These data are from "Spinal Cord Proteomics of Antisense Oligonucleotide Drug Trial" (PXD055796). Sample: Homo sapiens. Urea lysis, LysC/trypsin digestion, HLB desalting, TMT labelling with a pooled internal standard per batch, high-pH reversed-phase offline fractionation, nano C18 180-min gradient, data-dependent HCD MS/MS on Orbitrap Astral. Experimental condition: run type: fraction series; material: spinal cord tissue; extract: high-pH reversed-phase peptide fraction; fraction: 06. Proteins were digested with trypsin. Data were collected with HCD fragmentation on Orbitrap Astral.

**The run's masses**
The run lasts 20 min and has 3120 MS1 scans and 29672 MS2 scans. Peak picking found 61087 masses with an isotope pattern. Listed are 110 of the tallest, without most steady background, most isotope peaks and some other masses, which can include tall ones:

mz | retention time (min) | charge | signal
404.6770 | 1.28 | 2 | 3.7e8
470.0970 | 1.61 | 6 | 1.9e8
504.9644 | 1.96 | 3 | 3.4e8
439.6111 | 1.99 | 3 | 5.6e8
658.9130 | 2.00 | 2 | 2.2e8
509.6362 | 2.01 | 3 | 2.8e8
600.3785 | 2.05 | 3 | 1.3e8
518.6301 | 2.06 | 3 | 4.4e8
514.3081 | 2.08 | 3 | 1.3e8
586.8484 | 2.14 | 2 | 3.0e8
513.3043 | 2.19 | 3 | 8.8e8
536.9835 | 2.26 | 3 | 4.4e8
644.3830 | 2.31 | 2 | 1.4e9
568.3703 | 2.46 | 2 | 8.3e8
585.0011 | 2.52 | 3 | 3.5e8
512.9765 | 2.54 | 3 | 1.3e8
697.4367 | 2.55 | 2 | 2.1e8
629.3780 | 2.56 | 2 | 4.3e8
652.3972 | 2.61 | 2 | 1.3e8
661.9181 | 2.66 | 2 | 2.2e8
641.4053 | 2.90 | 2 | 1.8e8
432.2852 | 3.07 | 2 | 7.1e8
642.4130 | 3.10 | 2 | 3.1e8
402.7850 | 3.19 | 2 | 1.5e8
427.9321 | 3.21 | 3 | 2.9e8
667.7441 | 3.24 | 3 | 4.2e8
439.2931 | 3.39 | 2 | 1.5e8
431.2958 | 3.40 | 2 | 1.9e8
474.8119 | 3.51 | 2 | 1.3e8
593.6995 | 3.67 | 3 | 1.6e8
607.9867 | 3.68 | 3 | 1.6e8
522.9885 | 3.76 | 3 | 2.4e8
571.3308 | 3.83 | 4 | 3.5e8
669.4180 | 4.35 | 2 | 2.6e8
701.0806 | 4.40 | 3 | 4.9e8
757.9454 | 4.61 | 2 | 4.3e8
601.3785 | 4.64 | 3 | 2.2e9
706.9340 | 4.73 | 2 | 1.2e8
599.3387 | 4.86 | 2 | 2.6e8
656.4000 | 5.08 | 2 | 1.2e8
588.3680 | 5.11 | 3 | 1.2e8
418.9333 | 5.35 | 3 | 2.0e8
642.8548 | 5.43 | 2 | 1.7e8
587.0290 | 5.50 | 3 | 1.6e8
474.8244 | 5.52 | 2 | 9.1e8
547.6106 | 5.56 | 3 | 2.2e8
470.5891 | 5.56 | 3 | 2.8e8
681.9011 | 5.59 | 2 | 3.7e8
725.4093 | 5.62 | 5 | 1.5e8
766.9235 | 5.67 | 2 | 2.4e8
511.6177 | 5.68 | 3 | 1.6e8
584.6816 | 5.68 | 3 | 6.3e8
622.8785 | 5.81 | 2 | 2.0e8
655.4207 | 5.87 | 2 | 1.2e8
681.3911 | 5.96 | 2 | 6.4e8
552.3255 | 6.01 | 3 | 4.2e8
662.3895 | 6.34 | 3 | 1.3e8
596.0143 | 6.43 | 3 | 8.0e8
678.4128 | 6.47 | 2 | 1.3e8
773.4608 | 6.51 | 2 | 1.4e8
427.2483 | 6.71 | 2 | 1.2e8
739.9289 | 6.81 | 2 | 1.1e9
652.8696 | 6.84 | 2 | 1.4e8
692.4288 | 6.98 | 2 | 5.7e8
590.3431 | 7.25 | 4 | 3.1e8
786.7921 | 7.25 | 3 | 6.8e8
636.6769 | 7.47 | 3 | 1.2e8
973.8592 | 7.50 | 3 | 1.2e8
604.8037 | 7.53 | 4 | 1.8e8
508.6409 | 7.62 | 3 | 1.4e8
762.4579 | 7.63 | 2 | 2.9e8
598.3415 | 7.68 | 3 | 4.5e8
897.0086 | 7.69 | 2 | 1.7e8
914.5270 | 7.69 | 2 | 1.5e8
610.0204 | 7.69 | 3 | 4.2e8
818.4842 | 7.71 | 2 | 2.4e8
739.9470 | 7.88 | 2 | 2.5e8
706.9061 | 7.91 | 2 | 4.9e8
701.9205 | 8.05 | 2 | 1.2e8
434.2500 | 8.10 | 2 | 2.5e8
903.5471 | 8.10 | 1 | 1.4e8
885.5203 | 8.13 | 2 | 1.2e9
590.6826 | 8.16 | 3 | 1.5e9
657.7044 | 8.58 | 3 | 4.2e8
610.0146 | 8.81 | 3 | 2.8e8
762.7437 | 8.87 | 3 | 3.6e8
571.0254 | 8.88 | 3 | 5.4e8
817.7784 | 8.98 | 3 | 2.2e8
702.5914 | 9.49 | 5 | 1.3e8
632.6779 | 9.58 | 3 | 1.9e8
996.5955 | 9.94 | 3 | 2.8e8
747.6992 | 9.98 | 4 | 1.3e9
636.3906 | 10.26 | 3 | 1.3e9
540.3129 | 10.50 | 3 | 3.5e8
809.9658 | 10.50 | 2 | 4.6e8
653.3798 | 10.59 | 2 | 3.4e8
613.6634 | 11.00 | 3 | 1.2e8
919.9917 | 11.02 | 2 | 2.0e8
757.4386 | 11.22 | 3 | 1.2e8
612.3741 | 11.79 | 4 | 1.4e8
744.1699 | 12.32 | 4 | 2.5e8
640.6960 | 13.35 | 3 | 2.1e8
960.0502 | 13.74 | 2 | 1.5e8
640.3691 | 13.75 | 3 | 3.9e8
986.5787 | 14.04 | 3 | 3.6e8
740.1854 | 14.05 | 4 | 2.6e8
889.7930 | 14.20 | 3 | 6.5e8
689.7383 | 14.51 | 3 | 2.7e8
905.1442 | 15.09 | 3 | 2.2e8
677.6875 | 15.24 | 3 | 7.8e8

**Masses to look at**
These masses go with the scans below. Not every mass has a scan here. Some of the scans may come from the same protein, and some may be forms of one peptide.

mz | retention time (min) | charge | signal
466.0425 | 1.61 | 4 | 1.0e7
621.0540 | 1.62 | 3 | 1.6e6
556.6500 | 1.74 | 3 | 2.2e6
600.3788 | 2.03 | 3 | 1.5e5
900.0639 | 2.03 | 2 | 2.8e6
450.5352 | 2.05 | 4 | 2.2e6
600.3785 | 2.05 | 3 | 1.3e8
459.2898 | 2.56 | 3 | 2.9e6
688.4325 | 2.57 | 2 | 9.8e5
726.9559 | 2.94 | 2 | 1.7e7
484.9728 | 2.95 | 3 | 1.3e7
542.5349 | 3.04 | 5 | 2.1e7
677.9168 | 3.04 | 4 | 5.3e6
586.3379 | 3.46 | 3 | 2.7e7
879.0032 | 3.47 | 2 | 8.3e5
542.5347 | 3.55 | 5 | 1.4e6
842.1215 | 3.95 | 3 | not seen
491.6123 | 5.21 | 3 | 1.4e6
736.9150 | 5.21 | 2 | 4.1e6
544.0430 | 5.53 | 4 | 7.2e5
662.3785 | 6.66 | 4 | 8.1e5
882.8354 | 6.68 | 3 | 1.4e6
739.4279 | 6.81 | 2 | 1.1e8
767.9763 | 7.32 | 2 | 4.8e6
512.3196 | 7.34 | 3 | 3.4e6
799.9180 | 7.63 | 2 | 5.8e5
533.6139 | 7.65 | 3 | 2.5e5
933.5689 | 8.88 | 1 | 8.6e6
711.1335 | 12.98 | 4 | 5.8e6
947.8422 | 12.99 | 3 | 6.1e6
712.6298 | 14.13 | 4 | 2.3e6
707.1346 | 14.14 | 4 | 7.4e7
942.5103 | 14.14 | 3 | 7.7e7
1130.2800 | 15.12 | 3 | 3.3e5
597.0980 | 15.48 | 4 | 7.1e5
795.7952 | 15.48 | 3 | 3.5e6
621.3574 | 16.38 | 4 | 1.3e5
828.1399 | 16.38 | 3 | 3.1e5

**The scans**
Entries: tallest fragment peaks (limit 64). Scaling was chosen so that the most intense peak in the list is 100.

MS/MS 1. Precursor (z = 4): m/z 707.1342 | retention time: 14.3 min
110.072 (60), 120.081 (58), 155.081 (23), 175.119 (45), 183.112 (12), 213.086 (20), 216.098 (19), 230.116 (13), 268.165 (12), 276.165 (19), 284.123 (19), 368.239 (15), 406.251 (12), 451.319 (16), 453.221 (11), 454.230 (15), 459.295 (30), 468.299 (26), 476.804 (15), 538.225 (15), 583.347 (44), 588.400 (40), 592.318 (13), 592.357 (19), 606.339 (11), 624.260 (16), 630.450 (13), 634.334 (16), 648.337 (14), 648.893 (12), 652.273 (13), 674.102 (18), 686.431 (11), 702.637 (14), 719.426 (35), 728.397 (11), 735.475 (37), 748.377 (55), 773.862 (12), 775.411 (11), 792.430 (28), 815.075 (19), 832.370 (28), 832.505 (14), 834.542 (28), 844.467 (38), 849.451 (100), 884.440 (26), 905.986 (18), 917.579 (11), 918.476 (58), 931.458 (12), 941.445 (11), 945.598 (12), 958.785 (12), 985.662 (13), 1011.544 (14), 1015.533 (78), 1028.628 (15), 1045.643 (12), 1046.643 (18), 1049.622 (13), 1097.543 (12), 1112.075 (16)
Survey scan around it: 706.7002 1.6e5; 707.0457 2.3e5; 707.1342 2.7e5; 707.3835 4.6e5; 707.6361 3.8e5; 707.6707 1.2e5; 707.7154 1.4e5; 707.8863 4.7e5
Matches:
1. [TMTpro]-VDSILLTHIGDDNLPGINSMLQR [99%]
Matched peaks:
- 849.45: b13++
- 1015.53: y9+
- 110.07: immonium H
- 918.48: y8+
- 748.38: y6+
- 175.12: y1+
- 583.35: b8-H2O++
- 719.43: b4+
- 792.43: b12++
- 155.08: int PG
- 592.36: b8++
- 1046.64: b7+
- 905.99: b14++
- 634.33: y5+
- 1028.63: b7-H2O+
- 832.51: b5+
- 702.64: precursor-H2O++++
- 945.60: b6+
- 268.17: int LPG
- 648.89: b9++
- 606.34: b3+

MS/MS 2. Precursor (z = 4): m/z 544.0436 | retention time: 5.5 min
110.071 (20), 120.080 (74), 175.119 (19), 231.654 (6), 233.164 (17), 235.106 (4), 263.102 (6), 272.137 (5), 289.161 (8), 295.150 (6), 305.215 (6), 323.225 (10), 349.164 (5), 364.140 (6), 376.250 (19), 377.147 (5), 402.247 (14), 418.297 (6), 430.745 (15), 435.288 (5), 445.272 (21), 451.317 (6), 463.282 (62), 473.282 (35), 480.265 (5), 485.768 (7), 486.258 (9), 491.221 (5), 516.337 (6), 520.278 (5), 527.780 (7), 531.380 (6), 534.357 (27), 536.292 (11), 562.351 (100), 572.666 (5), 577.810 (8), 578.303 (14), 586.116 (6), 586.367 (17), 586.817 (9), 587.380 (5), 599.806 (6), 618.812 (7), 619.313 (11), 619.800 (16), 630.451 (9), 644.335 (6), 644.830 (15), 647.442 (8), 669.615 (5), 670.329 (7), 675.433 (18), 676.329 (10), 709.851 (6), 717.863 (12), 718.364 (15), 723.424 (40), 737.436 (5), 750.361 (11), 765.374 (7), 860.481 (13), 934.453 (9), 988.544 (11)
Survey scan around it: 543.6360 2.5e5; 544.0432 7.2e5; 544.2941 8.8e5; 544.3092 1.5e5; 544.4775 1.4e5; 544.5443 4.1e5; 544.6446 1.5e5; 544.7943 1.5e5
Matches:
1. [TMTpro]-ASVLFDTM[Oxidation]QHHLALNR [99%]
Matched peaks:
- 562.35: b3+
- 120.08: immonium F
- 463.28: b2+
- 723.42: y6+
- 473.28: y4+
- 534.36: a3+
- 445.27: b2-H2O+
- 110.07: immonium H
- 376.25: b1+
- 175.12: y1+
- 675.43: b4+
- 586.37: y5+
- 430.75: y7++
- 402.25: y3+
- 860.48: y7+
- 988.54: y8+
- 676.33: y11++
- 486.26: y8-NH3++
- 586.82: y10-CH4SO++
- 289.16: y2+
- 647.44: a4+
- 618.81: y10++
- 263.10: int FD
- 305.22: intact tag
- 272.14: y2-NH3+
- 377.15: int TM[Oxidation]Q
- 435.29: a2+
- 235.11: int FD-CO

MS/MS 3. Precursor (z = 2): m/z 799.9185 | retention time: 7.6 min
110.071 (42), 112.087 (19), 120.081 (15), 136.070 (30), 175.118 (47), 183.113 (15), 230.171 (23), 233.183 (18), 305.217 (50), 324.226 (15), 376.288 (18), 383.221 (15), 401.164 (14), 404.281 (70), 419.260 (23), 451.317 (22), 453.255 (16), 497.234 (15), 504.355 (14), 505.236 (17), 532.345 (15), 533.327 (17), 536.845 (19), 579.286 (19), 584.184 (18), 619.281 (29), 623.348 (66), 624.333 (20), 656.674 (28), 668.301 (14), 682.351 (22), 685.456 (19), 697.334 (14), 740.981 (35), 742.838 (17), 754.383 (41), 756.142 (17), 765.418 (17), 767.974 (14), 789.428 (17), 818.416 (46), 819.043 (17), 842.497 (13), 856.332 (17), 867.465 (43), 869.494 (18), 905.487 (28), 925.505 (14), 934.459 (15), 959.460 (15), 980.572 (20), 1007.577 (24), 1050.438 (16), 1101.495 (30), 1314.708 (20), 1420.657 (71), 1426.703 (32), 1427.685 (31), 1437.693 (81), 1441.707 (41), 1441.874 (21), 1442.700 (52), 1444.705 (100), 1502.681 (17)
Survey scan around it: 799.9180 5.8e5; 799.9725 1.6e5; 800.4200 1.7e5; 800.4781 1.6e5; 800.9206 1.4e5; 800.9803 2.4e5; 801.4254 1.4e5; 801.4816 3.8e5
Matches:
1. [TMTpro]-GFNMLINGGSER [99%]
Matched peaks:
- 623.35: b3+
- 305.22: intact tag
- 175.12: y1+
- 867.47: b5+
- 754.38: b4+
- 619.28: y6+
- 980.57: b6+
- 112.09: immonium R-NH3
- 505.24: y5+
- 959.46: y9-NH3+
- 120.08: immonium F

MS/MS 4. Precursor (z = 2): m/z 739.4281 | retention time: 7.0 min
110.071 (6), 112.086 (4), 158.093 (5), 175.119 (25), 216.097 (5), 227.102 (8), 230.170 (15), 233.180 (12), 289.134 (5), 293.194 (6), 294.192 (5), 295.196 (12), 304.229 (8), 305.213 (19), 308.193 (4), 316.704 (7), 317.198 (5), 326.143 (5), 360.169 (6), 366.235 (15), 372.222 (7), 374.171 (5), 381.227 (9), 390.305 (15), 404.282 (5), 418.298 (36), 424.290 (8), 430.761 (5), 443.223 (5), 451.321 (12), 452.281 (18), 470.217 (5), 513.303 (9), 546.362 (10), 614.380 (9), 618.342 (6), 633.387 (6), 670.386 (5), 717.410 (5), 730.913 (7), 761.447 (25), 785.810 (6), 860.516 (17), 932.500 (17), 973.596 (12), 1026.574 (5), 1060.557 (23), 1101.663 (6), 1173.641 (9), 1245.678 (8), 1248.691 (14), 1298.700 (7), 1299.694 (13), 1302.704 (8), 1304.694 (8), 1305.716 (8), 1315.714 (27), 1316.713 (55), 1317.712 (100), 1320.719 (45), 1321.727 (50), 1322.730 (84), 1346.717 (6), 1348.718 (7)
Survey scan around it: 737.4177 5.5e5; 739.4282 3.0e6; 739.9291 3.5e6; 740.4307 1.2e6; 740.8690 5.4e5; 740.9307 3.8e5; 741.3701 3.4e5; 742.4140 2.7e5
Matches:
1. [TMTpro]-LQSQVLQAMR [99%]
Matched peaks:
- 418.30: b1+
- 175.12: y1+
- 761.45: b4+
- 1060.56: y9+
- 305.21: intact tag
- 932.50: y8+
- 860.52: b5+
- 390.31: a1+
- 973.60: b6+
- 546.36: b2+
- 730.91: precursor-NH3++
- 618.34: y5+
- 633.39: b3+
- 360.17: y3-NH3+
- 1101.66: b7+
- 717.41: y6+
- 158.09: y1-NH3+
- 289.13: y2-NH3+
- 443.22: int QSQV
- 112.09: immonium R-NH3

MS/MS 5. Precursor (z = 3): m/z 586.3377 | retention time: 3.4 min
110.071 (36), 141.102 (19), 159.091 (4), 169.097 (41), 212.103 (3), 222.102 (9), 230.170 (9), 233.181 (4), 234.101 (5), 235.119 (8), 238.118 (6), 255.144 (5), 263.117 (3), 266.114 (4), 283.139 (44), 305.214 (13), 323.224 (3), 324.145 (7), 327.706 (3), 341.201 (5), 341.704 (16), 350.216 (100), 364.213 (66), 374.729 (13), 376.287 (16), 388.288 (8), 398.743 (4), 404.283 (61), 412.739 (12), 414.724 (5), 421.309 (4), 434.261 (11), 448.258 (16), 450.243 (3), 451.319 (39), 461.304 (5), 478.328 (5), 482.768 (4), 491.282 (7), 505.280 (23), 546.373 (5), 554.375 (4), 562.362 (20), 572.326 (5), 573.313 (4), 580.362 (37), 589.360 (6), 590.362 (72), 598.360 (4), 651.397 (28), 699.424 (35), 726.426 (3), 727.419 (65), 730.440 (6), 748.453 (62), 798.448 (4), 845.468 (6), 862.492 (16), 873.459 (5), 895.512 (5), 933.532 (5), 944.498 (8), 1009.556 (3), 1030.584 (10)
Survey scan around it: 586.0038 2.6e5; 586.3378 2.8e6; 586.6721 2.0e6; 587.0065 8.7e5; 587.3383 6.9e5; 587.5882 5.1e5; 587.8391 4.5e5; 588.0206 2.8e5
Matches:
1. [TMTpro]-VWHPANPAEK[TMTpro] [99%]
Matched peaks:
- 590.36: b2+
- 364.21: b3++
- 727.42: b3+
- 748.45: y4+
- 404.28: b1+
- 283.14: int PAN
- 169.10: int PA
- 451.32: y1+
- 580.36: y2+
- 110.07: immonium H
- 699.42: a3+
- 651.40: y3+
- 505.28: b6++
- 562.36: a2+
- 141.10: int PA-CO
- 376.29: a1+
- 448.26: b5++
- 862.49: y5+
- 374.73: y4++
- 305.21: intact tag
- 412.74: b4++
- 1030.58: y7+
- 235.12: int HP
- 324.15: int WH
- 730.44: y4-H2O+
- 845.47: y5-NH3+
- 933.53: y6+
- 895.51: b5+
- 159.09: immonium W
- 212.10: int NP
- 1009.56: b6+

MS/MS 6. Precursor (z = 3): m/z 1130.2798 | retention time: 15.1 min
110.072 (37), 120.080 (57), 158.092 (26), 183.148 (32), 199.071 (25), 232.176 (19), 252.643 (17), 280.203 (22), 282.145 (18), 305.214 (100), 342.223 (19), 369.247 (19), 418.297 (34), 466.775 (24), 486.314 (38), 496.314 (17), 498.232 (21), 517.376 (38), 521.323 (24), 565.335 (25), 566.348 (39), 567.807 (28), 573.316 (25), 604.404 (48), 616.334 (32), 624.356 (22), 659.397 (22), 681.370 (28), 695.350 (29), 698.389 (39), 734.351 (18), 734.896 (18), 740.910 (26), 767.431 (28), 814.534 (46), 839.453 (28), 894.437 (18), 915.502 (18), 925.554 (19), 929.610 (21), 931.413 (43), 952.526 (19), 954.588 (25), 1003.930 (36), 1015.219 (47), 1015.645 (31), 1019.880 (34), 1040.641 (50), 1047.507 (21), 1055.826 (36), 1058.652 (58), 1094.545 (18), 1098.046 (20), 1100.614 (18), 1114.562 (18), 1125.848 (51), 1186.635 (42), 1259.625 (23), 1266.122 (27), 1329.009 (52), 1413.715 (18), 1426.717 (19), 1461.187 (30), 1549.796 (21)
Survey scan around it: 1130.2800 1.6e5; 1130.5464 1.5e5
Matches:
1. [TMTpro]-VLSPLRSPPLIGSESAYESFLSADDK[TMTpro] as its M+2 isotope [75%]
Matched peaks:
- 120.08: immonium F
- 1040.64: b7-NH3+
- 604.40: b3+
- 814.53: b5+
- 1186.64: y8+
- 566.35: y2+
- 517.38: b2+
- 681.37: y3+
- 839.45: y5+
- 565.34: int PPLIGS
- 1549.80: y11+
- 1426.72: y24-H2O++
- 952.53: y6+
- 282.15: int SPP

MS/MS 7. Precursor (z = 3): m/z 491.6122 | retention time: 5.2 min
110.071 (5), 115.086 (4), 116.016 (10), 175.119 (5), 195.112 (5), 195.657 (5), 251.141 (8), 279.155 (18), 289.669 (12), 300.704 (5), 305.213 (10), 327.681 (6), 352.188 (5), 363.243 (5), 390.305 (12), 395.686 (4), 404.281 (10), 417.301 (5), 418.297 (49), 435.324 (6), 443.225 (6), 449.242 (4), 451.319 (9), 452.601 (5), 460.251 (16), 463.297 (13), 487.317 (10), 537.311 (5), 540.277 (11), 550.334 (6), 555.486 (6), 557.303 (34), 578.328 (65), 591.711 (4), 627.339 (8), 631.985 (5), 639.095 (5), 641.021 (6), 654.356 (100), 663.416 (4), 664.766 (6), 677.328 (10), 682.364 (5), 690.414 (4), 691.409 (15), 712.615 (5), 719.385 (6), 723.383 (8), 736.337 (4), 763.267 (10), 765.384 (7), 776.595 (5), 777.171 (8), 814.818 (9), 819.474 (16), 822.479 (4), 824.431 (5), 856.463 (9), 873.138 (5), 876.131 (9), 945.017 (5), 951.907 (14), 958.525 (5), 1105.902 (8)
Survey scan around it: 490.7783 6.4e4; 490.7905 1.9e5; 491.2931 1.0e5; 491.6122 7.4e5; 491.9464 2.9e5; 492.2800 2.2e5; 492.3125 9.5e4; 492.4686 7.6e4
Matches:
1. [TMTpro]-IC[Carbamidomethyl]LQPPPTSR [99%]
Matched peaks:
- 654.36: y6+
- 578.33: b2+
- 418.30: b1+
- 557.30: y5+
- 279.16: y5++
- 460.25: y4+
- 819.47: b4+
- 691.41: b3+
- 390.31: a1+
- 540.28: y5-NH3+
- 305.21: intact tag
- 765.38: y7-NH3+
- 327.68: y6++
- 550.33: a2+
- 443.23: y4-NH3+
- 195.11: int PP
- 175.12: y1+
- 663.42: a3+

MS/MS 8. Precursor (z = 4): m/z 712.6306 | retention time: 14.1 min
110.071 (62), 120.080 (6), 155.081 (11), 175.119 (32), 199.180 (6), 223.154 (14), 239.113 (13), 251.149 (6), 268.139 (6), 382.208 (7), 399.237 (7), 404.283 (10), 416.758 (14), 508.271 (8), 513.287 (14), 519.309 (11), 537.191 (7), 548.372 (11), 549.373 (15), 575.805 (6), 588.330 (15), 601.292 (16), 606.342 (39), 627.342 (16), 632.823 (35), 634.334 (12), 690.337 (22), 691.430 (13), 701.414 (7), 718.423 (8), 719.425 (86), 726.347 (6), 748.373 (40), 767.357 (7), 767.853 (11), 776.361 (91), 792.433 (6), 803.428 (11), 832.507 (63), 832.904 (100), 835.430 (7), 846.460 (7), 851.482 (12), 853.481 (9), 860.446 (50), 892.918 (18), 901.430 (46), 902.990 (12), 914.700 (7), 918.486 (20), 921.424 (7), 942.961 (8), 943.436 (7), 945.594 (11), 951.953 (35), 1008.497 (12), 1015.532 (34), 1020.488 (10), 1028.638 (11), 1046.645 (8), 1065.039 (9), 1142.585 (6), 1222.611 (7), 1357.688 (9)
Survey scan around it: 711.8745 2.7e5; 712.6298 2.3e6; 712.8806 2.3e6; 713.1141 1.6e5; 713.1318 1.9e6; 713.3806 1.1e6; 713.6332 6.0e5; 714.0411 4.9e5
Compared with scan 1, this peptide measures about 21.99 Da heavier. Shared peaks include scan 1's b5+, b6+, b7+, y1+, y5+, y6+, y8+ and y9+. Shifted by that mass, divided by the ion's charge: scan 1's b12++ to 803.43, b13++ to 860.45.
Matches:
1. [TMTpro]-VDSILLTHIGDDNLPGINSMLQR with a sodium ion in place of a proton (+21.982 Da) (unlocalised) [90%]
Matched peaks:
- 832.90: y15++
- 776.36: y14++
- 719.43: b4+
- 832.51: b5+
- 110.07: immonium H
- 860.45: b13++
- 901.43: y16++
- 748.37: y6+
- 606.34: b3+
- 951.95: y17++
- 1015.53: y9+
- 175.12: y1+
- 690.34: y12++
- 918.49: y8+
- 892.92: y16-NH3++
- 601.29: y16+++
- 588.33: b3-H2O+
- 223.15: int HI-CO
- 691.43: a4+
- 239.11: int TH
- 1008.50: y18++
- 634.33: y5+
- 155.08: int PG
- 803.43: b12++
- 519.31: b2+
- 945.59: b6+
- 767.85: y14-NH3++
- 1028.64: b7-H2O+
- 404.28: b1+
- 1065.04: y19++
- 1046.65: b7+
- 942.96: y17-H2O++
- 508.27: y9++
- 943.44: y17-NH3++
- 1222.61: y22++
- 399.24: y3-NH3+
- 701.41: b4-H2O+
- 767.36: y14-H2O++
- 382.21: int NLPG
- 1142.59: b19-NH3++
- 251.15: int HI

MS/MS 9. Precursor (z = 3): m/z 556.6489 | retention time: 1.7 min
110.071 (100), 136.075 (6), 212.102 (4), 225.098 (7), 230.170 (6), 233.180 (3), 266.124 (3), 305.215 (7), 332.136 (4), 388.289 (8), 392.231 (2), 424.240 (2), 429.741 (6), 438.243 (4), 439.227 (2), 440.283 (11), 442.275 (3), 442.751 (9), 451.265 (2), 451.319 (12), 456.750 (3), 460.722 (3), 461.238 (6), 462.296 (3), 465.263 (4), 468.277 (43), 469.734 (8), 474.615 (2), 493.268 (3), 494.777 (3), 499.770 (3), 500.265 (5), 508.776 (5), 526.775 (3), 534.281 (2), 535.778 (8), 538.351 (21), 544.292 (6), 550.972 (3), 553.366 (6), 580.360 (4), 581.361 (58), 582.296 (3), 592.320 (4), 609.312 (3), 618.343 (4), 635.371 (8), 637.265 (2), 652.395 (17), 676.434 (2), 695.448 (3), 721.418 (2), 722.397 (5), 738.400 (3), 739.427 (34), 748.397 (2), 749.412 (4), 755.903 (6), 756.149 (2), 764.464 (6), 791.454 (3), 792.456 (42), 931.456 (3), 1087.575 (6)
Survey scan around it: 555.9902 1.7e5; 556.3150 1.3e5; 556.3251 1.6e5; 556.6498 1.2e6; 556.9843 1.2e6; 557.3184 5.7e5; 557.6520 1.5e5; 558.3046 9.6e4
Matches:
1. [TMTpro]-YIPNHSNSK[TMTpro] [99%]
Matched peaks:
- 110.07: immonium H
- 581.36: b2+
- 468.28: b1+
- 792.46: b4+
- 739.43: y4+
- 538.35: y2+
- 652.40: y3+
- 451.32: y1+
- 440.28: a1+
- 635.37: y3-NH3+
- 535.78: y7-NH3++
- 305.22: intact tag
- 225.10: int HS
- 544.29: y7++
- 429.74: y5-H2O++
- 136.08: immonium Y
- 764.46: a4+
- 553.37: a2+
- 1087.58: y7+
- 508.78: b6++
- 500.27: b6-NH3++
- 722.40: y4-NH3+
- 212.10: int PN
- 592.32: y8-NH3++
- 465.26: b5++
- 456.75: b5-NH3++
- 550.97: precursor-NH3+++
- 499.77: b6-H2O++
- 609.31: b8++
- 721.42: y4-H2O+
- 637.27: int PNHSNS

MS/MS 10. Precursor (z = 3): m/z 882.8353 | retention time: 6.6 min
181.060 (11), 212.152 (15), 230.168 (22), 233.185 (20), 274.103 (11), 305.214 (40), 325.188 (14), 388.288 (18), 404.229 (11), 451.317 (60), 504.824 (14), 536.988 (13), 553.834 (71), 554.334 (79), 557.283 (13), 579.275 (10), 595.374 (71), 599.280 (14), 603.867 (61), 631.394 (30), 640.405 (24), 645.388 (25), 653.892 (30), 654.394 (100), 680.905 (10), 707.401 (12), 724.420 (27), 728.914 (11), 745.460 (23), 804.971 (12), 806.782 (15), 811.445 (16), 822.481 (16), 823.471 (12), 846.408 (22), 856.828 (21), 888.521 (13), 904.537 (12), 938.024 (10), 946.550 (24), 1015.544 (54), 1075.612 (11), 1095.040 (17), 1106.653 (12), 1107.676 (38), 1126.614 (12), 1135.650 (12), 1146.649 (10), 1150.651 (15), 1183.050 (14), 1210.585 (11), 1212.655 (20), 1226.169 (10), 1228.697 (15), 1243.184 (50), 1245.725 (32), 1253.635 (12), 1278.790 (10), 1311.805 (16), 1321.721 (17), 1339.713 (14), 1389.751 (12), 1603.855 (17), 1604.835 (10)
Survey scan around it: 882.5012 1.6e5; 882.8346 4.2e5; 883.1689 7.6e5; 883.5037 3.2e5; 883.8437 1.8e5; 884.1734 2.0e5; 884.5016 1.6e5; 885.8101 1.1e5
Matches:
1. [TMTpro]-SK[TMTpro]PADVTPLNGFSEGSK[TMTpro] [99%]
Matched peaks:
- 654.39: b7++
- 554.33: b5++
- 595.37: y3+
- 603.87: b6++
- 451.32: y1+
- 1015.54: y7+
- 305.21: intact tag
- 1107.68: b5+
- 724.42: y4+
- 645.39: b7-H2O++
- 1321.72: y10-H2O+
- 811.45: y5+
- 325.19: int PLN
- 1339.71: y10+
- 707.40: y4-NH3+
- 274.10: int SEG

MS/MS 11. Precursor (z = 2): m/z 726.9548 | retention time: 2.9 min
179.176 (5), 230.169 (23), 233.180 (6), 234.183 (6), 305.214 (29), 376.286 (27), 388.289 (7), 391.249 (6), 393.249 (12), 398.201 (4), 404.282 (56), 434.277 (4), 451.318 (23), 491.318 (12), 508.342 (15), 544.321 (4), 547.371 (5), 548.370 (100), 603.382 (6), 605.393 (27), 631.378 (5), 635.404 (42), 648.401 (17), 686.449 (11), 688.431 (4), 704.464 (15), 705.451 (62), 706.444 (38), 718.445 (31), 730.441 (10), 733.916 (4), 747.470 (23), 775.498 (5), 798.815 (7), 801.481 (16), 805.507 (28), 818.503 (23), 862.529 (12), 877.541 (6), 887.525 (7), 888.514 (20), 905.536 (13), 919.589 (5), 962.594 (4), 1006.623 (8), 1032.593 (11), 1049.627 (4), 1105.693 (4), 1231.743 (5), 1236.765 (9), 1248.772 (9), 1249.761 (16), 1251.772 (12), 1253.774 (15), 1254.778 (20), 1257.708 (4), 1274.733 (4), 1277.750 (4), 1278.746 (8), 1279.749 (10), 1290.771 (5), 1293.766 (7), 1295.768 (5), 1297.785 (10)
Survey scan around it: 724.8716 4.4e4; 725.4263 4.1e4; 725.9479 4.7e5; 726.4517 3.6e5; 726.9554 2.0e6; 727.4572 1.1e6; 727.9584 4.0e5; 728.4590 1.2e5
Matches:
1. [TMTpro]-VSR[Deamidated]VASPK[TMTpro] [90%]
Matched peaks:
- 548.37: y2+
- 404.28: b1+
- 635.40: y3+
- 706.44: y4+
- 718.45: precursor-NH3++
- 305.21: intact tag
- 805.51: y5+
- 376.29: a1+
- 451.32: y1+
- 747.47: b4+
- 818.50: b5+
- 888.51: b6-NH3+
- 648.40: b3+
- 801.48: b5-NH3+
- 905.54: b6+
- 491.32: b2+
- 1032.59: y7-NH3+
- 730.44: b4-NH3+
- 887.53: b6-H2O+
- 877.54: a6+
- 631.38: b3-NH3+
- 1049.63: y7+
- 962.59: y6+
- 688.43: y4-H2O+

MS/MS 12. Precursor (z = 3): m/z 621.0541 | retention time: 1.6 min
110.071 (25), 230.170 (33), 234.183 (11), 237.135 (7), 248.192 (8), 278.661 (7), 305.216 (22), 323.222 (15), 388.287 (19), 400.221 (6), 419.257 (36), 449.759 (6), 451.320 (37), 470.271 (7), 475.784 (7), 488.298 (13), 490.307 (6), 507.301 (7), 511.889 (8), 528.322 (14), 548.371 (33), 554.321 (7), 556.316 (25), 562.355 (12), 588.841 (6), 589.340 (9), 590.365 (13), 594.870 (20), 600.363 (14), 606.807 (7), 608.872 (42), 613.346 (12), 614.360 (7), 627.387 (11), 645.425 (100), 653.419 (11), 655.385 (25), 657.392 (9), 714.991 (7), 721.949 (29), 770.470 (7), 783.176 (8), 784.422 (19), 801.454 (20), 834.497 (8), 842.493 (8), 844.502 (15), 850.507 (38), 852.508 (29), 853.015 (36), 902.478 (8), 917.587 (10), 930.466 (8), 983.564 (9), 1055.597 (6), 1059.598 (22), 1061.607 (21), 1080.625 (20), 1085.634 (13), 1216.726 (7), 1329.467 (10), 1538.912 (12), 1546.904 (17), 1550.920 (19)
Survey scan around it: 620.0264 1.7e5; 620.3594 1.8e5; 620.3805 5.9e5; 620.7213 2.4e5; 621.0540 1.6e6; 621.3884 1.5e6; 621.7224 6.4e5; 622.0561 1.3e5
Matches:
1. [TMTpro]-NHVEK[TMTpro]PPK[TMTpro] [99%]
Matched peaks:
- 645.43: y3+
- 608.87: b5++
- 451.32: y1+
- 419.26: b1+
- 548.37: y2+
- 721.95: y7++
- 556.32: b2+
- 110.07: immonium H
- 655.39: b3+
- 305.22: intact tag
- 784.42: b4+
- 528.32: a2+
- 562.36: int EK[TMTpro]
- 653.42: y6++
- 627.39: a3+
- 657.39: b6++
- 278.66: b2++
- 237.14: int HV
- 1216.73: b5+

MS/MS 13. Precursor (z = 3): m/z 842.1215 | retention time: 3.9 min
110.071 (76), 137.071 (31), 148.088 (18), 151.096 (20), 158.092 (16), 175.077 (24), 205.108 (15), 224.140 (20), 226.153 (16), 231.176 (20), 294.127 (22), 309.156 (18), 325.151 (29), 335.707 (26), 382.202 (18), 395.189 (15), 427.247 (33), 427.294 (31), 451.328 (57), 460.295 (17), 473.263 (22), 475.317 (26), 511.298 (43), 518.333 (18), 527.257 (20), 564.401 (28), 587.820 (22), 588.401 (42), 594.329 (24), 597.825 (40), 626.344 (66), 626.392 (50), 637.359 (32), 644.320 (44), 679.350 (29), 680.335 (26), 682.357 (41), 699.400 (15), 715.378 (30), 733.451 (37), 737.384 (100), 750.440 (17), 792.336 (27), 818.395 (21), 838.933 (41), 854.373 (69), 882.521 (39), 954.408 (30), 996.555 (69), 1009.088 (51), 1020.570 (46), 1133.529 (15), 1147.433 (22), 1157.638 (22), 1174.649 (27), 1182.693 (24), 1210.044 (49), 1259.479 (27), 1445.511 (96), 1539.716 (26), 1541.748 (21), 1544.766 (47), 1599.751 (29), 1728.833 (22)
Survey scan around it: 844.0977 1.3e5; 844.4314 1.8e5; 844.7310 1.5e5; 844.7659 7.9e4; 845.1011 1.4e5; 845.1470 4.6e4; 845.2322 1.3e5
Matches:
1. [TMTpro]-SGTSIPLHDHPGMHGMLK[TMTpro] as its M+1 isotope [40%]
Matched peaks:
- 110.07: immonium H
- 451.33: y1+
- 1020.57: y6+
- 838.93: y12++
- 597.83: b9-H2O++
- 637.36: b4+
- 564.40: y2+
- 1174.65: y8+
- 587.82: y8++
- 1157.64: y8-NH3+
- 750.44: b5+

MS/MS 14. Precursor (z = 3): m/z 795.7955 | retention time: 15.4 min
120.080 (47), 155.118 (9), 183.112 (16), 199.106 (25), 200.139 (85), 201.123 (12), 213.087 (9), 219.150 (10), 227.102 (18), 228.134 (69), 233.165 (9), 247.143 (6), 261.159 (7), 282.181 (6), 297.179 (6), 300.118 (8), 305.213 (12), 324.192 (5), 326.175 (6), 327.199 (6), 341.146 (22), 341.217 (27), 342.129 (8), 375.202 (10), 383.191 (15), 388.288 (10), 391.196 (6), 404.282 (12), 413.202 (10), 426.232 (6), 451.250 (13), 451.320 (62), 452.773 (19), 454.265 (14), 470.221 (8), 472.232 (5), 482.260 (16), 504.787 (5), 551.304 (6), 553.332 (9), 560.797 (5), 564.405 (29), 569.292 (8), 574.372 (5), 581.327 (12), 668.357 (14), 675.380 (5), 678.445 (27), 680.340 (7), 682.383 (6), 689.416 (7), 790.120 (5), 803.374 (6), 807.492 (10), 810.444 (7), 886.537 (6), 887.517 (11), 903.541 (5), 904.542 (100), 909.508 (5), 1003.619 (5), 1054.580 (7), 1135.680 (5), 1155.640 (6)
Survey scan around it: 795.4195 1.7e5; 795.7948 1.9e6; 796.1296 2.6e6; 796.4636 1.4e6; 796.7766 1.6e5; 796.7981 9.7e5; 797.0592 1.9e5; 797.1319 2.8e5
Matches:
1. NLISPDLGVVFLNVPENLK[TMTpro] [99%]
Matched peaks:
- 904.54: y5+
- 200.14: a2+
- 228.13: b2+
- 451.32: y1+
- 120.08: immonium F
- 564.41: y2+
- 341.22: b3+
- 678.45: y3+
- 199.11: int PE-CO
- 341.15: int PEN
- 452.77: y5++
- 227.10: int PE
- 482.26: int PDLGV
- 183.11: int IS-H2O
- 383.19: int PDLG
- 305.21: intact tag
- 201.12: int IS
- 581.33: int PDLGVV
- 887.52: y5-NH3+
- 807.49: y4+
- 375.20: int FLN
- 219.15: int VF-CO
- 413.20: int ISPD
- 233.17: int FL-CO
- 213.09: int PD
- 300.12: int SPD
- 689.42: y9++
- 810.44: b8+
- 261.16: int FL
- 247.14: int VF
- 1155.64: b11+
- 886.54: y5-H2O+
- 790.12: precursor-NH3+++
- 324.19: b3-NH3+
- 909.51: b9+
- 1003.62: y6+

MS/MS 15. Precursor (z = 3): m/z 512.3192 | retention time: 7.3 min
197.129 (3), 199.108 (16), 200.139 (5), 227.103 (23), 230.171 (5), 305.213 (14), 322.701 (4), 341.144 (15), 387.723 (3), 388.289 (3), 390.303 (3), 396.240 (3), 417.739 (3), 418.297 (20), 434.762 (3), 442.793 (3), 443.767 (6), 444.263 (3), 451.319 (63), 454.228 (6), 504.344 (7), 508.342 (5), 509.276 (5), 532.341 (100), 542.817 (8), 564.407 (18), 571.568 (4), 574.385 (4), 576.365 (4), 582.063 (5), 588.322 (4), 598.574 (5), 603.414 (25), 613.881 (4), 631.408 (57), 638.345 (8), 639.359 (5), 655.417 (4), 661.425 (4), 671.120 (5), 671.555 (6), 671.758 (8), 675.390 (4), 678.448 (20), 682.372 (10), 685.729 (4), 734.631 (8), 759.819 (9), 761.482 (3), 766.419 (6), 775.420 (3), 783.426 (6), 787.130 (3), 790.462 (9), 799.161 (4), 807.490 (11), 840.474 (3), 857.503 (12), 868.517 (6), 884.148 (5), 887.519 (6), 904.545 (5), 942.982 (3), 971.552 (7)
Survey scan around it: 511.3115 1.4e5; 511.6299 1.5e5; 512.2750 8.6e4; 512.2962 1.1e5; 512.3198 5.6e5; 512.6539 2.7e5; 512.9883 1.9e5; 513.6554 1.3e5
Against scan 14, the neutral mass is about 850.43 Da lighter. Recurring here: scan 14's y1+, y2+, y3+, y4+ and y5+.
Matches:
1. [TMTpro]-LNVPENLK[TMTpro] [99%]
Matched peaks:
- 532.34: b2+
- 451.32: y1+
- 631.41: b3+
- 603.41: a3+
- 227.10: int PE
- 678.45: y3+
- 418.30: b1+
- 564.41: y2+
- 199.11: int PE-CO
- 341.14: int PEN
- 305.21: intact tag
- 857.50: b5+
- 807.49: y4+
- 790.46: y4-NH3+
- 971.55: b6+
- 504.34: a2+
- 887.52: y5-NH3+
- 443.77: y5-H2O++
- 454.23: int PENL
- 904.55: y5+
- 661.43: y3-NH3+
- 444.26: y5-NH3++
- 197.13: int VP
- 390.30: a1+
- 840.47: b5-NH3+

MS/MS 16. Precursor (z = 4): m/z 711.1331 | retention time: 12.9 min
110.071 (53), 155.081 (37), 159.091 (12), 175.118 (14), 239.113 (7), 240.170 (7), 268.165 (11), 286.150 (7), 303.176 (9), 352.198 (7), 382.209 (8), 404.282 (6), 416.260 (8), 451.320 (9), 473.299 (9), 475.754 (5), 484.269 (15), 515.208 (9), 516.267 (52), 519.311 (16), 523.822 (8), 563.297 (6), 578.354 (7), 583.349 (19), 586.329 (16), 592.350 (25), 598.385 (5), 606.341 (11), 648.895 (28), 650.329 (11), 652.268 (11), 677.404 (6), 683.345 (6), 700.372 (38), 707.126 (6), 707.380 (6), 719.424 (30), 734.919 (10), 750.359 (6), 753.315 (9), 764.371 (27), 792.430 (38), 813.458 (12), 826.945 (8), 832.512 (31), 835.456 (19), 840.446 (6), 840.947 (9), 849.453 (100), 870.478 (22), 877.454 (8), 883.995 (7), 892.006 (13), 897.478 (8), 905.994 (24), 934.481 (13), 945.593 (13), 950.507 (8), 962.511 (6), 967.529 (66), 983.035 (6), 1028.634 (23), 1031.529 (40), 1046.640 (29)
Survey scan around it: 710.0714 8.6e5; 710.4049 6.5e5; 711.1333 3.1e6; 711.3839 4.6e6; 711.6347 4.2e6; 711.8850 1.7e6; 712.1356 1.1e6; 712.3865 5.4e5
Compared with scan 1, the neutral mass is about 16.00 Da heavier. Shared peaks include scan 1's b6+, b7+, b8++, b9++, b12++, b13++, b14++ and y1+. Moved by the same mass: that scan's y5+ to 650.33, y6+ to 764.37, y8+ to 934.48, y9+ to 1031.53.
Matches:
1. [TMTpro]-VDSILLTHIGDDNLPGINSM[Oxidation]LQR [99%]
Matched peaks:
- 849.45: b13++
- 967.53: y9-CH4SO+
- 110.07: immonium H
- 516.27: y9++
- 1031.53: y9+
- 700.37: y6-CH4SO+
- 792.43: b12++
- 155.08: int PG
- 832.51: b5+
- 719.42: b4+
- 1046.64: b7+
- 648.90: b9++
- 764.37: y6+
- 592.35: b8++
- 905.99: b14++
- 1028.63: b7-H2O+
- 870.48: y8-CH4SO+
- 583.35: b8-H2O++
- 519.31: b2+
- 586.33: y5-CH4SO+
- 484.27: y9-CH4SO++
- 175.12: y1+
- 945.59: b6+
- 934.48: y8+
- 813.46: y7-CH4SO+
- 268.17: int LPG
- 650.33: y5+
- 606.34: b3+
- 734.92: b11++
- 303.18: y2+
- 840.95: b13-NH3++
- 416.26: y3+
- 877.45: y7+
- 382.21: int NLPG
- 897.48: b14-NH3++
- 286.15: y2-NH3+
- 352.20: int LTH
- 239.11: int TH
- 404.28: b1+
- 840.45: b13-H2O++
- 677.40: b10++
- 983.04: b16++
- 563.30: y4+

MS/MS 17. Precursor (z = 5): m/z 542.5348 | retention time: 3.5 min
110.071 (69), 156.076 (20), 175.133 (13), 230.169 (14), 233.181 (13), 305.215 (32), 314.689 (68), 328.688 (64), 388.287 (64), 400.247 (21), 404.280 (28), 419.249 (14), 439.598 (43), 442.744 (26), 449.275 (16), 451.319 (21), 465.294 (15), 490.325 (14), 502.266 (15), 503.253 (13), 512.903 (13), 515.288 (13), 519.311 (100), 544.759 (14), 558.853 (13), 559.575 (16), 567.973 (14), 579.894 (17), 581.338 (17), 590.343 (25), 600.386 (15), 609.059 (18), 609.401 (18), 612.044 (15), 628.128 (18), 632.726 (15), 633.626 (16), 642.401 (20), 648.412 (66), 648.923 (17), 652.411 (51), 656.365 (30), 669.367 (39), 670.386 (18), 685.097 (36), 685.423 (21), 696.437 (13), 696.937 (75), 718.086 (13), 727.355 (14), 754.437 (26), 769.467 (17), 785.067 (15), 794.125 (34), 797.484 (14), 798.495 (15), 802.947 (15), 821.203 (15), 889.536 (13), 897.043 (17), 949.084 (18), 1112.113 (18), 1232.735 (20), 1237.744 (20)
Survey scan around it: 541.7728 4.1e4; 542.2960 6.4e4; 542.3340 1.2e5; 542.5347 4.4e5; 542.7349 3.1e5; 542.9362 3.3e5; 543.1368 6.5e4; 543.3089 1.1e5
Matches:
1. [TMTpro]-VN[Deamidated]HVEK[TMTpro]PPK[TMTpro]VESK[TMTpro] [99%]
Matched peaks:
- 519.31: b2+
- 696.94: y7++
- 110.07: immonium H
- 648.41: y6++
- 328.69: b3++
- 439.60: b6+++
- 685.10: y10+++
- 305.22: intact tag
- 656.37: b3+
- 404.28: b1+
- 442.74: b5++
- 451.32: y1+
- 609.06: y8+++

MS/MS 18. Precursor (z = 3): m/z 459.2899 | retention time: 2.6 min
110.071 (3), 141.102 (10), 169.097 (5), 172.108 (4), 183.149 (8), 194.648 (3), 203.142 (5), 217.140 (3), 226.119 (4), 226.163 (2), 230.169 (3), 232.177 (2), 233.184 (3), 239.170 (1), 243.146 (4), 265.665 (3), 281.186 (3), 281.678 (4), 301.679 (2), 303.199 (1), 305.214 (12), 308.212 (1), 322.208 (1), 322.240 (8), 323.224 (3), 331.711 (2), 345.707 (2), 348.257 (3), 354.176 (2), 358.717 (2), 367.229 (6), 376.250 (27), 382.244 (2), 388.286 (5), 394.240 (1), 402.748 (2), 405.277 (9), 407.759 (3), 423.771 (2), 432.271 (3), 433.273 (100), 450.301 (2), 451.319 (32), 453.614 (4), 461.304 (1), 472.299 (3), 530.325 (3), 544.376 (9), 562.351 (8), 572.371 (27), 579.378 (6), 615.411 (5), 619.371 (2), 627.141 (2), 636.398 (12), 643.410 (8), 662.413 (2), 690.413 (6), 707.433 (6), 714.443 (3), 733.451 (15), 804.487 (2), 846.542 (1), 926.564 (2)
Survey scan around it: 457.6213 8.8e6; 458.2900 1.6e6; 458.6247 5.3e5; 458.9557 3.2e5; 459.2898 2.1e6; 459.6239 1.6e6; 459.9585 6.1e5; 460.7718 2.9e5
Matches:
1. [TMTpro]-QPLAT[Dehydrated]QK[TMTpro] [90%]
Matched peaks:
- 433.27: b1+
- 451.32: y1+
- 733.45: y4+
- 305.21: intact tag
- 405.28: a1+
- 643.41: b3+
- 562.35: y2-NH3+
- 367.23: y4++
- 579.38: y2+
- 615.41: a3+
- 281.68: y2-NH3++
- 453.61: precursor-NH3+++
- 714.44: b4+
- 530.33: b2+
- 472.30: y6++
- 331.71: y3++
- 662.41: y3+
- 423.77: y5++
- 358.72: y4-NH3++
- 226.16: y1++
- 926.56: y6-NH3+
- 846.54: y5+

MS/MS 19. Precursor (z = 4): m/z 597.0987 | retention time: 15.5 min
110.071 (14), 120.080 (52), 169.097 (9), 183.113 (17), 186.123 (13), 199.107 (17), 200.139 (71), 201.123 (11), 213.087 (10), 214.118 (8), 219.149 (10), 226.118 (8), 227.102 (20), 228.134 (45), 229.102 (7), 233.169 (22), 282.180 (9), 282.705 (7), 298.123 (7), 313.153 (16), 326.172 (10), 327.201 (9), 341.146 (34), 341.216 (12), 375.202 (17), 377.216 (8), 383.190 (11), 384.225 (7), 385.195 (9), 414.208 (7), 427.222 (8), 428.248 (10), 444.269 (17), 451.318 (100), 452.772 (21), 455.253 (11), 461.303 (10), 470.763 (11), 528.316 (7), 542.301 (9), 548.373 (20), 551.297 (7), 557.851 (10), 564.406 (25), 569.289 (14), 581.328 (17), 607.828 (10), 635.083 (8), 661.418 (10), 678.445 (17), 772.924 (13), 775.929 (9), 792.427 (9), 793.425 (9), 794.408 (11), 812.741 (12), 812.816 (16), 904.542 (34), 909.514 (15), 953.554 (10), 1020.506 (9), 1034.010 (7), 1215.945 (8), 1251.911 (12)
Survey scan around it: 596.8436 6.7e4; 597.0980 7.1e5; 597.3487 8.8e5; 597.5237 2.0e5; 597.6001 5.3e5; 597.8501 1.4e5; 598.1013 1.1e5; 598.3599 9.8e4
Same neutral mass as scan 14, at another charge and at about the same time. Shared peaks include scan 14's b2+, b3+, b9+, y1+, y2+, y3+, y5+ and y5++.
Matches:
1. NLISPDLGVVFLNVPENLK[TMTpro] [90%]
Matched peaks:
- 451.32: y1+
- 200.14: a2+
- 120.08: immonium F
- 228.13: b2+
- 904.54: y5+
- 341.15: int PEN
- 564.41: y2+
- 452.77: y5++
- 227.10: int PE
- 199.11: int PE-CO
- 375.20: int FLN
- 678.45: y3+
- 183.11: int IS-H2O
- 581.33: int PDLGVV
- 909.51: b9+
- 186.12: int NV-CO
- 341.22: b3+
- 383.19: int PDLG
- 201.12: int IS
- 326.17: int PDL
- 661.42: y3-NH3+
- 428.25: b4+
- 213.09: int PD
- 792.43: b8-H2O+
- 327.20: int LNV
- 214.12: int NV
- 282.71: y2++

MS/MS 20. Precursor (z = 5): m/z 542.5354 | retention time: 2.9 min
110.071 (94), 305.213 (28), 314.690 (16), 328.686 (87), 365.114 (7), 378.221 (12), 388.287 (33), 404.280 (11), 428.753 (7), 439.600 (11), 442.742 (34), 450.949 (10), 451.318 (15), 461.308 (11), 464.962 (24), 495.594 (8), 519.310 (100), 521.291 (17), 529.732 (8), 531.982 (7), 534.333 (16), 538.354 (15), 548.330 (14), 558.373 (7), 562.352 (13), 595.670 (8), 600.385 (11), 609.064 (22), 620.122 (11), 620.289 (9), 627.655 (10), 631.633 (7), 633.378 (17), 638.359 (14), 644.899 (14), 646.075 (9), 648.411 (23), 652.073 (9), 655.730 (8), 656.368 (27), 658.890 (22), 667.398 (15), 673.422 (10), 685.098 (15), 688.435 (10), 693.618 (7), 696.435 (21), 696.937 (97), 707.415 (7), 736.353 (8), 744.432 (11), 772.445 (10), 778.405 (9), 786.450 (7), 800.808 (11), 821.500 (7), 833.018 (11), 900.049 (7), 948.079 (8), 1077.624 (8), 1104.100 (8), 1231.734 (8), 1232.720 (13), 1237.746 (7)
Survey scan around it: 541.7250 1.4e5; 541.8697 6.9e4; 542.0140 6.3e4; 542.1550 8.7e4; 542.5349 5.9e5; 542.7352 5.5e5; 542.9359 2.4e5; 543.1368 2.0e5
Same precursor as scan 17. The peaks in common include that scan's b3++, b5++, b6+++, y1+, y6++, y7++, y8+++ and y10+++.
Matches:
1. [TMTpro]-VN[Deamidated]HVEK[TMTpro]PPK[TMTpro]VESK[TMTpro] [99%]
Matched peaks:
- 519.31: b2+
- 696.94: y7++
- 110.07: immonium H
- 328.69: b3++
- 442.74: b5++
- 305.21: intact tag
- 656.37: b3+
- 464.96: y7+++
- 648.41: y6++
- 658.89: b6++
- 609.06: y8+++
- 538.35: y2+
- 451.32: y1+
- 685.10: y10+++
- 667.40: y3+
- 638.36: b3-H2O+
- 562.35: int EK[TMTpro]
- 378.22: b4++
- 404.28: b1+
- 439.60: b6+++
- 688.44: y7-NH3++
- 652.07: y9+++
- 1077.62: b11-NH3++
- 707.42: b7++

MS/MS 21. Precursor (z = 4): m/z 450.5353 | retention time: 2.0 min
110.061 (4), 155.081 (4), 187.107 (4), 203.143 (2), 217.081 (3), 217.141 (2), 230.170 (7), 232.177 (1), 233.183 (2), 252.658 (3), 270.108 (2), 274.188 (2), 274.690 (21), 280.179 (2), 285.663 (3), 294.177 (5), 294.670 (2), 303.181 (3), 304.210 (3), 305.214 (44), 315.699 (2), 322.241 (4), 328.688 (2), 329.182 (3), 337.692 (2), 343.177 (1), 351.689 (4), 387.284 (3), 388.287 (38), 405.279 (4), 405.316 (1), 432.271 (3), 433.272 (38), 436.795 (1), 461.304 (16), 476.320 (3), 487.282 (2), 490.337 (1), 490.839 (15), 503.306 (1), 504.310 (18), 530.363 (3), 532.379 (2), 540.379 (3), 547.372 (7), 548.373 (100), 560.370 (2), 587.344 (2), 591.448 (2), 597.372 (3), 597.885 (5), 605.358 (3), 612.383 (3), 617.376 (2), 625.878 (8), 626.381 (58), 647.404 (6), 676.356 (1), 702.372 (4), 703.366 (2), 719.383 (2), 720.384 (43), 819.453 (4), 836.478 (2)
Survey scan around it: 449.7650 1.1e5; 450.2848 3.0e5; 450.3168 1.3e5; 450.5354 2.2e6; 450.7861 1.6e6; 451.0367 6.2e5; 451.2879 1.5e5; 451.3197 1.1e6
Matches:
1. [TMTpro]-QATDVK[TMTpro]PK[TMTpro] [99%]
Matched peaks:
- 548.37: y2+
- 626.38: b6++
- 305.21: intact tag
- 720.38: b4+
- 433.27: b1+
- 274.69: y2++
- 504.31: b2+
- 490.84: y3++
- 647.40: int DVK[TMTpro]
- 597.89: y5++
- 819.45: b5+
- 405.28: a1+
- 702.37: b4-H2O+
- 605.36: b3+
- 217.08: int TD
- 476.32: a2+
- 540.38: y4++
- 530.36: y2-H2O+
- 532.38: int VK[TMTpro]
- 487.28: b2-NH3+
- 587.34: b3-H2O+
- 617.38: b6-H2O++

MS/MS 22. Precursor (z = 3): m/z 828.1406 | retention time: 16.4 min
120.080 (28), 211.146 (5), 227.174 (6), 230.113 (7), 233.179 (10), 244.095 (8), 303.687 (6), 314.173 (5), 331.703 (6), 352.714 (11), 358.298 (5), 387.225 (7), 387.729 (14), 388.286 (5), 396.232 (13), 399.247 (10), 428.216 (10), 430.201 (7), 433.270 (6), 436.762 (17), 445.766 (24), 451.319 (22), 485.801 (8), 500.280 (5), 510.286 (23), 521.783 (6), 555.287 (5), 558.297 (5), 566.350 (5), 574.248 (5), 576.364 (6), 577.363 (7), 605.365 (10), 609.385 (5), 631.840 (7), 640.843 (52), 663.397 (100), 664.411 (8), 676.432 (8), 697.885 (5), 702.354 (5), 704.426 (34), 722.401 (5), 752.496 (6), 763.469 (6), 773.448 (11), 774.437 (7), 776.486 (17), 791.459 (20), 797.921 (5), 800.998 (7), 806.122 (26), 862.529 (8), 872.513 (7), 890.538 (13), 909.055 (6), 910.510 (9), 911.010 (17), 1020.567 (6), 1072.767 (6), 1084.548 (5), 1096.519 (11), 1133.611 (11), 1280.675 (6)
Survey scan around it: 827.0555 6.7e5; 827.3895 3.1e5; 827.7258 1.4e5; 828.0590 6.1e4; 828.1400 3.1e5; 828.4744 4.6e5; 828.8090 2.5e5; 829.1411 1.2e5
Matches:
1. [TMTpro]-QTAVSVENFIAELLPDK[TMTpro] [99%]
Matched peaks:
- 663.40: y3+
- 704.43: b4+
- 120.08: immonium F
- 451.32: y1+
- 791.46: b5+
- 776.49: y4+
- 890.54: b6+
- 773.45: b5-H2O+
- 1133.61: b8+
- 605.37: b3+
- 244.10: int EN
- 676.43: a4+
- 862.53: a6+
- 774.44: b5-NH3+
- 872.51: b6-H2O+
- 577.36: a3+
- 433.27: b1+
- 1280.68: b9+
- 227.17: int LL
- 314.17: int IAE
- 566.35: y2+
- 211.15: int LP

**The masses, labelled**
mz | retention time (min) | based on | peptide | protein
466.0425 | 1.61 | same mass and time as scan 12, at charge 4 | [TMTpro]-NHVEK[TMTpro]PPK[TMTpro] | MAP1B
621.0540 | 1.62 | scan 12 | [TMTpro]-NHVEK[TMTpro]PPK[TMTpro] | MAP1B
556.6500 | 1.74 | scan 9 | [TMTpro]-YIPNHSNSK[TMTpro] | MAP1B
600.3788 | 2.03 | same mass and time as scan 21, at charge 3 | [TMTpro]-QATDVK[TMTpro]PK[TMTpro] | MAP1B
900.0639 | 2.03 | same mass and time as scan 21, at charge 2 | [TMTpro]-QATDVK[TMTpro]PK[TMTpro] | MAP1B
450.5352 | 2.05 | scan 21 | [TMTpro]-QATDVK[TMTpro]PK[TMTpro] | MAP1B
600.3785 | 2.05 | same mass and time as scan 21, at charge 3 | [TMTpro]-QATDVK[TMTpro]PK[TMTpro] | MAP1B
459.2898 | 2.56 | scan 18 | [TMTpro]-QPLAT[Dehydrated]QK[TMTpro] | MAP1B
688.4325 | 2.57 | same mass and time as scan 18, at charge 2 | [TMTpro]-QPLAT[Dehydrated]QK[TMTpro] | MAP1B
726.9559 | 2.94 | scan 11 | [TMTpro]-VSR[Deamidated]VASPK[TMTpro] | MAP1B
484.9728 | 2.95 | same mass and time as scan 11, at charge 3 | [TMTpro]-VSR[Deamidated]VASPK[TMTpro] | MAP1B
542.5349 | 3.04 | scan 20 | [TMTpro]-VN[Deamidated]HVEK[TMTpro]PPK[TMTpro]VESK[TMTpro] | MAP1B
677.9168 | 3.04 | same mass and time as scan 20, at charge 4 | [TMTpro]-VN[Deamidated]HVEK[TMTpro]PPK[TMTpro]VESK[TMTpro] | MAP1B
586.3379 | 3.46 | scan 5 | [TMTpro]-VWHPANPAEK[TMTpro] | MAP1B
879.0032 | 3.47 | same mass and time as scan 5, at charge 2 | [TMTpro]-VWHPANPAEK[TMTpro] | MAP1B
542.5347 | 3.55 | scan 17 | [TMTpro]-VN[Deamidated]HVEK[TMTpro]PPK[TMTpro]VESK[TMTpro] | MAP1B
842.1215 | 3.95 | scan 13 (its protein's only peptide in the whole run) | [TMTpro]-SGTSIPLHDHPGMHGMLK[TMTpro] as its M+1 isotope (only a guess) | ADO, if the peptide is right (rests on one peptide)
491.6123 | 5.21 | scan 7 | [TMTpro]-IC[Carbamidomethyl]LQPPPTSR | VARS1
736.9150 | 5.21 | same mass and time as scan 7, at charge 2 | [TMTpro]-IC[Carbamidomethyl]LQPPPTSR | VARS1
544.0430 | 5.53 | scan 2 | [TMTpro]-ASVLFDTM[Oxidation]QHHLALNR | MAP1B
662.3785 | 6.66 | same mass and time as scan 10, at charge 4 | [TMTpro]-SK[TMTpro]PADVTPLNGFSEGSK[TMTpro] | MAP1B
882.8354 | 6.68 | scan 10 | [TMTpro]-SK[TMTpro]PADVTPLNGFSEGSK[TMTpro] | MAP1B
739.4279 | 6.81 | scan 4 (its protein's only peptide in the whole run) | [TMTpro]-LQSQVLQAMR | NDUFAF3 (rests on one peptide)
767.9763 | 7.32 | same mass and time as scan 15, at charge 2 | [TMTpro]-LNVPENLK[TMTpro] | MAP1B
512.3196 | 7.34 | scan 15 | [TMTpro]-LNVPENLK[TMTpro] | MAP1B
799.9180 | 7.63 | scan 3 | [TMTpro]-GFNMLINGGSER | MAP1B
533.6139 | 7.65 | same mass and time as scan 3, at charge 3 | [TMTpro]-GFNMLINGGSER | MAP1B
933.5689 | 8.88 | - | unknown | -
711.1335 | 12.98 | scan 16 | [TMTpro]-VDSILLTHIGDDNLPGINSM[Oxidation]LQR | MAP1B
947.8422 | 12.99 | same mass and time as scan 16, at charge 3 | [TMTpro]-VDSILLTHIGDDNLPGINSM[Oxidation]LQR | MAP1B
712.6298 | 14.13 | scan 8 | [TMTpro]-VDSILLTHIGDDNLPGINSMLQR with a sodium ion in place of a proton (+21.982 Da) (unlocalised) | MAP1B
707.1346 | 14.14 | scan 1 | [TMTpro]-VDSILLTHIGDDNLPGINSMLQR | MAP1B
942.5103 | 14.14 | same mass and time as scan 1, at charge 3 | [TMTpro]-VDSILLTHIGDDNLPGINSMLQR | MAP1B
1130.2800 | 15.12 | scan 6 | [TMTpro]-VLSPLRSPPLIGSESAYESFLSADDK[TMTpro] as its M+2 isotope (uncertain) | MAP1B, if the peptide is right
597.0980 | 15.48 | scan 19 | NLISPDLGVVFLNVPENLK[TMTpro] | MAP1B
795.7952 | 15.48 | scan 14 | NLISPDLGVVFLNVPENLK[TMTpro] | MAP1B
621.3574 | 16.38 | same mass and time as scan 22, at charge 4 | [TMTpro]-QTAVSVENFIAELLPDK[TMTpro] | PRRC1
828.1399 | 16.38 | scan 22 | [TMTpro]-QTAVSVENFIAELLPDK[TMTpro] | PRRC1

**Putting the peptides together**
- Scans 1, 2, 3, 5, 8, 9, 10, 11, 12, 14, 15, 16, 17, 18, 19, 20 and 21: 13 peptides of Microtubule-associated protein 1B (MAP1B, P46821). These scans cover residues 279-290, 304-326, 348-366, 474-483, 513-519, 571-583, 624-631, 1175-1191, 1834-1849, 2284-2291 and 2362-2370 of its 2468 residues. Scan 6 may belong here too.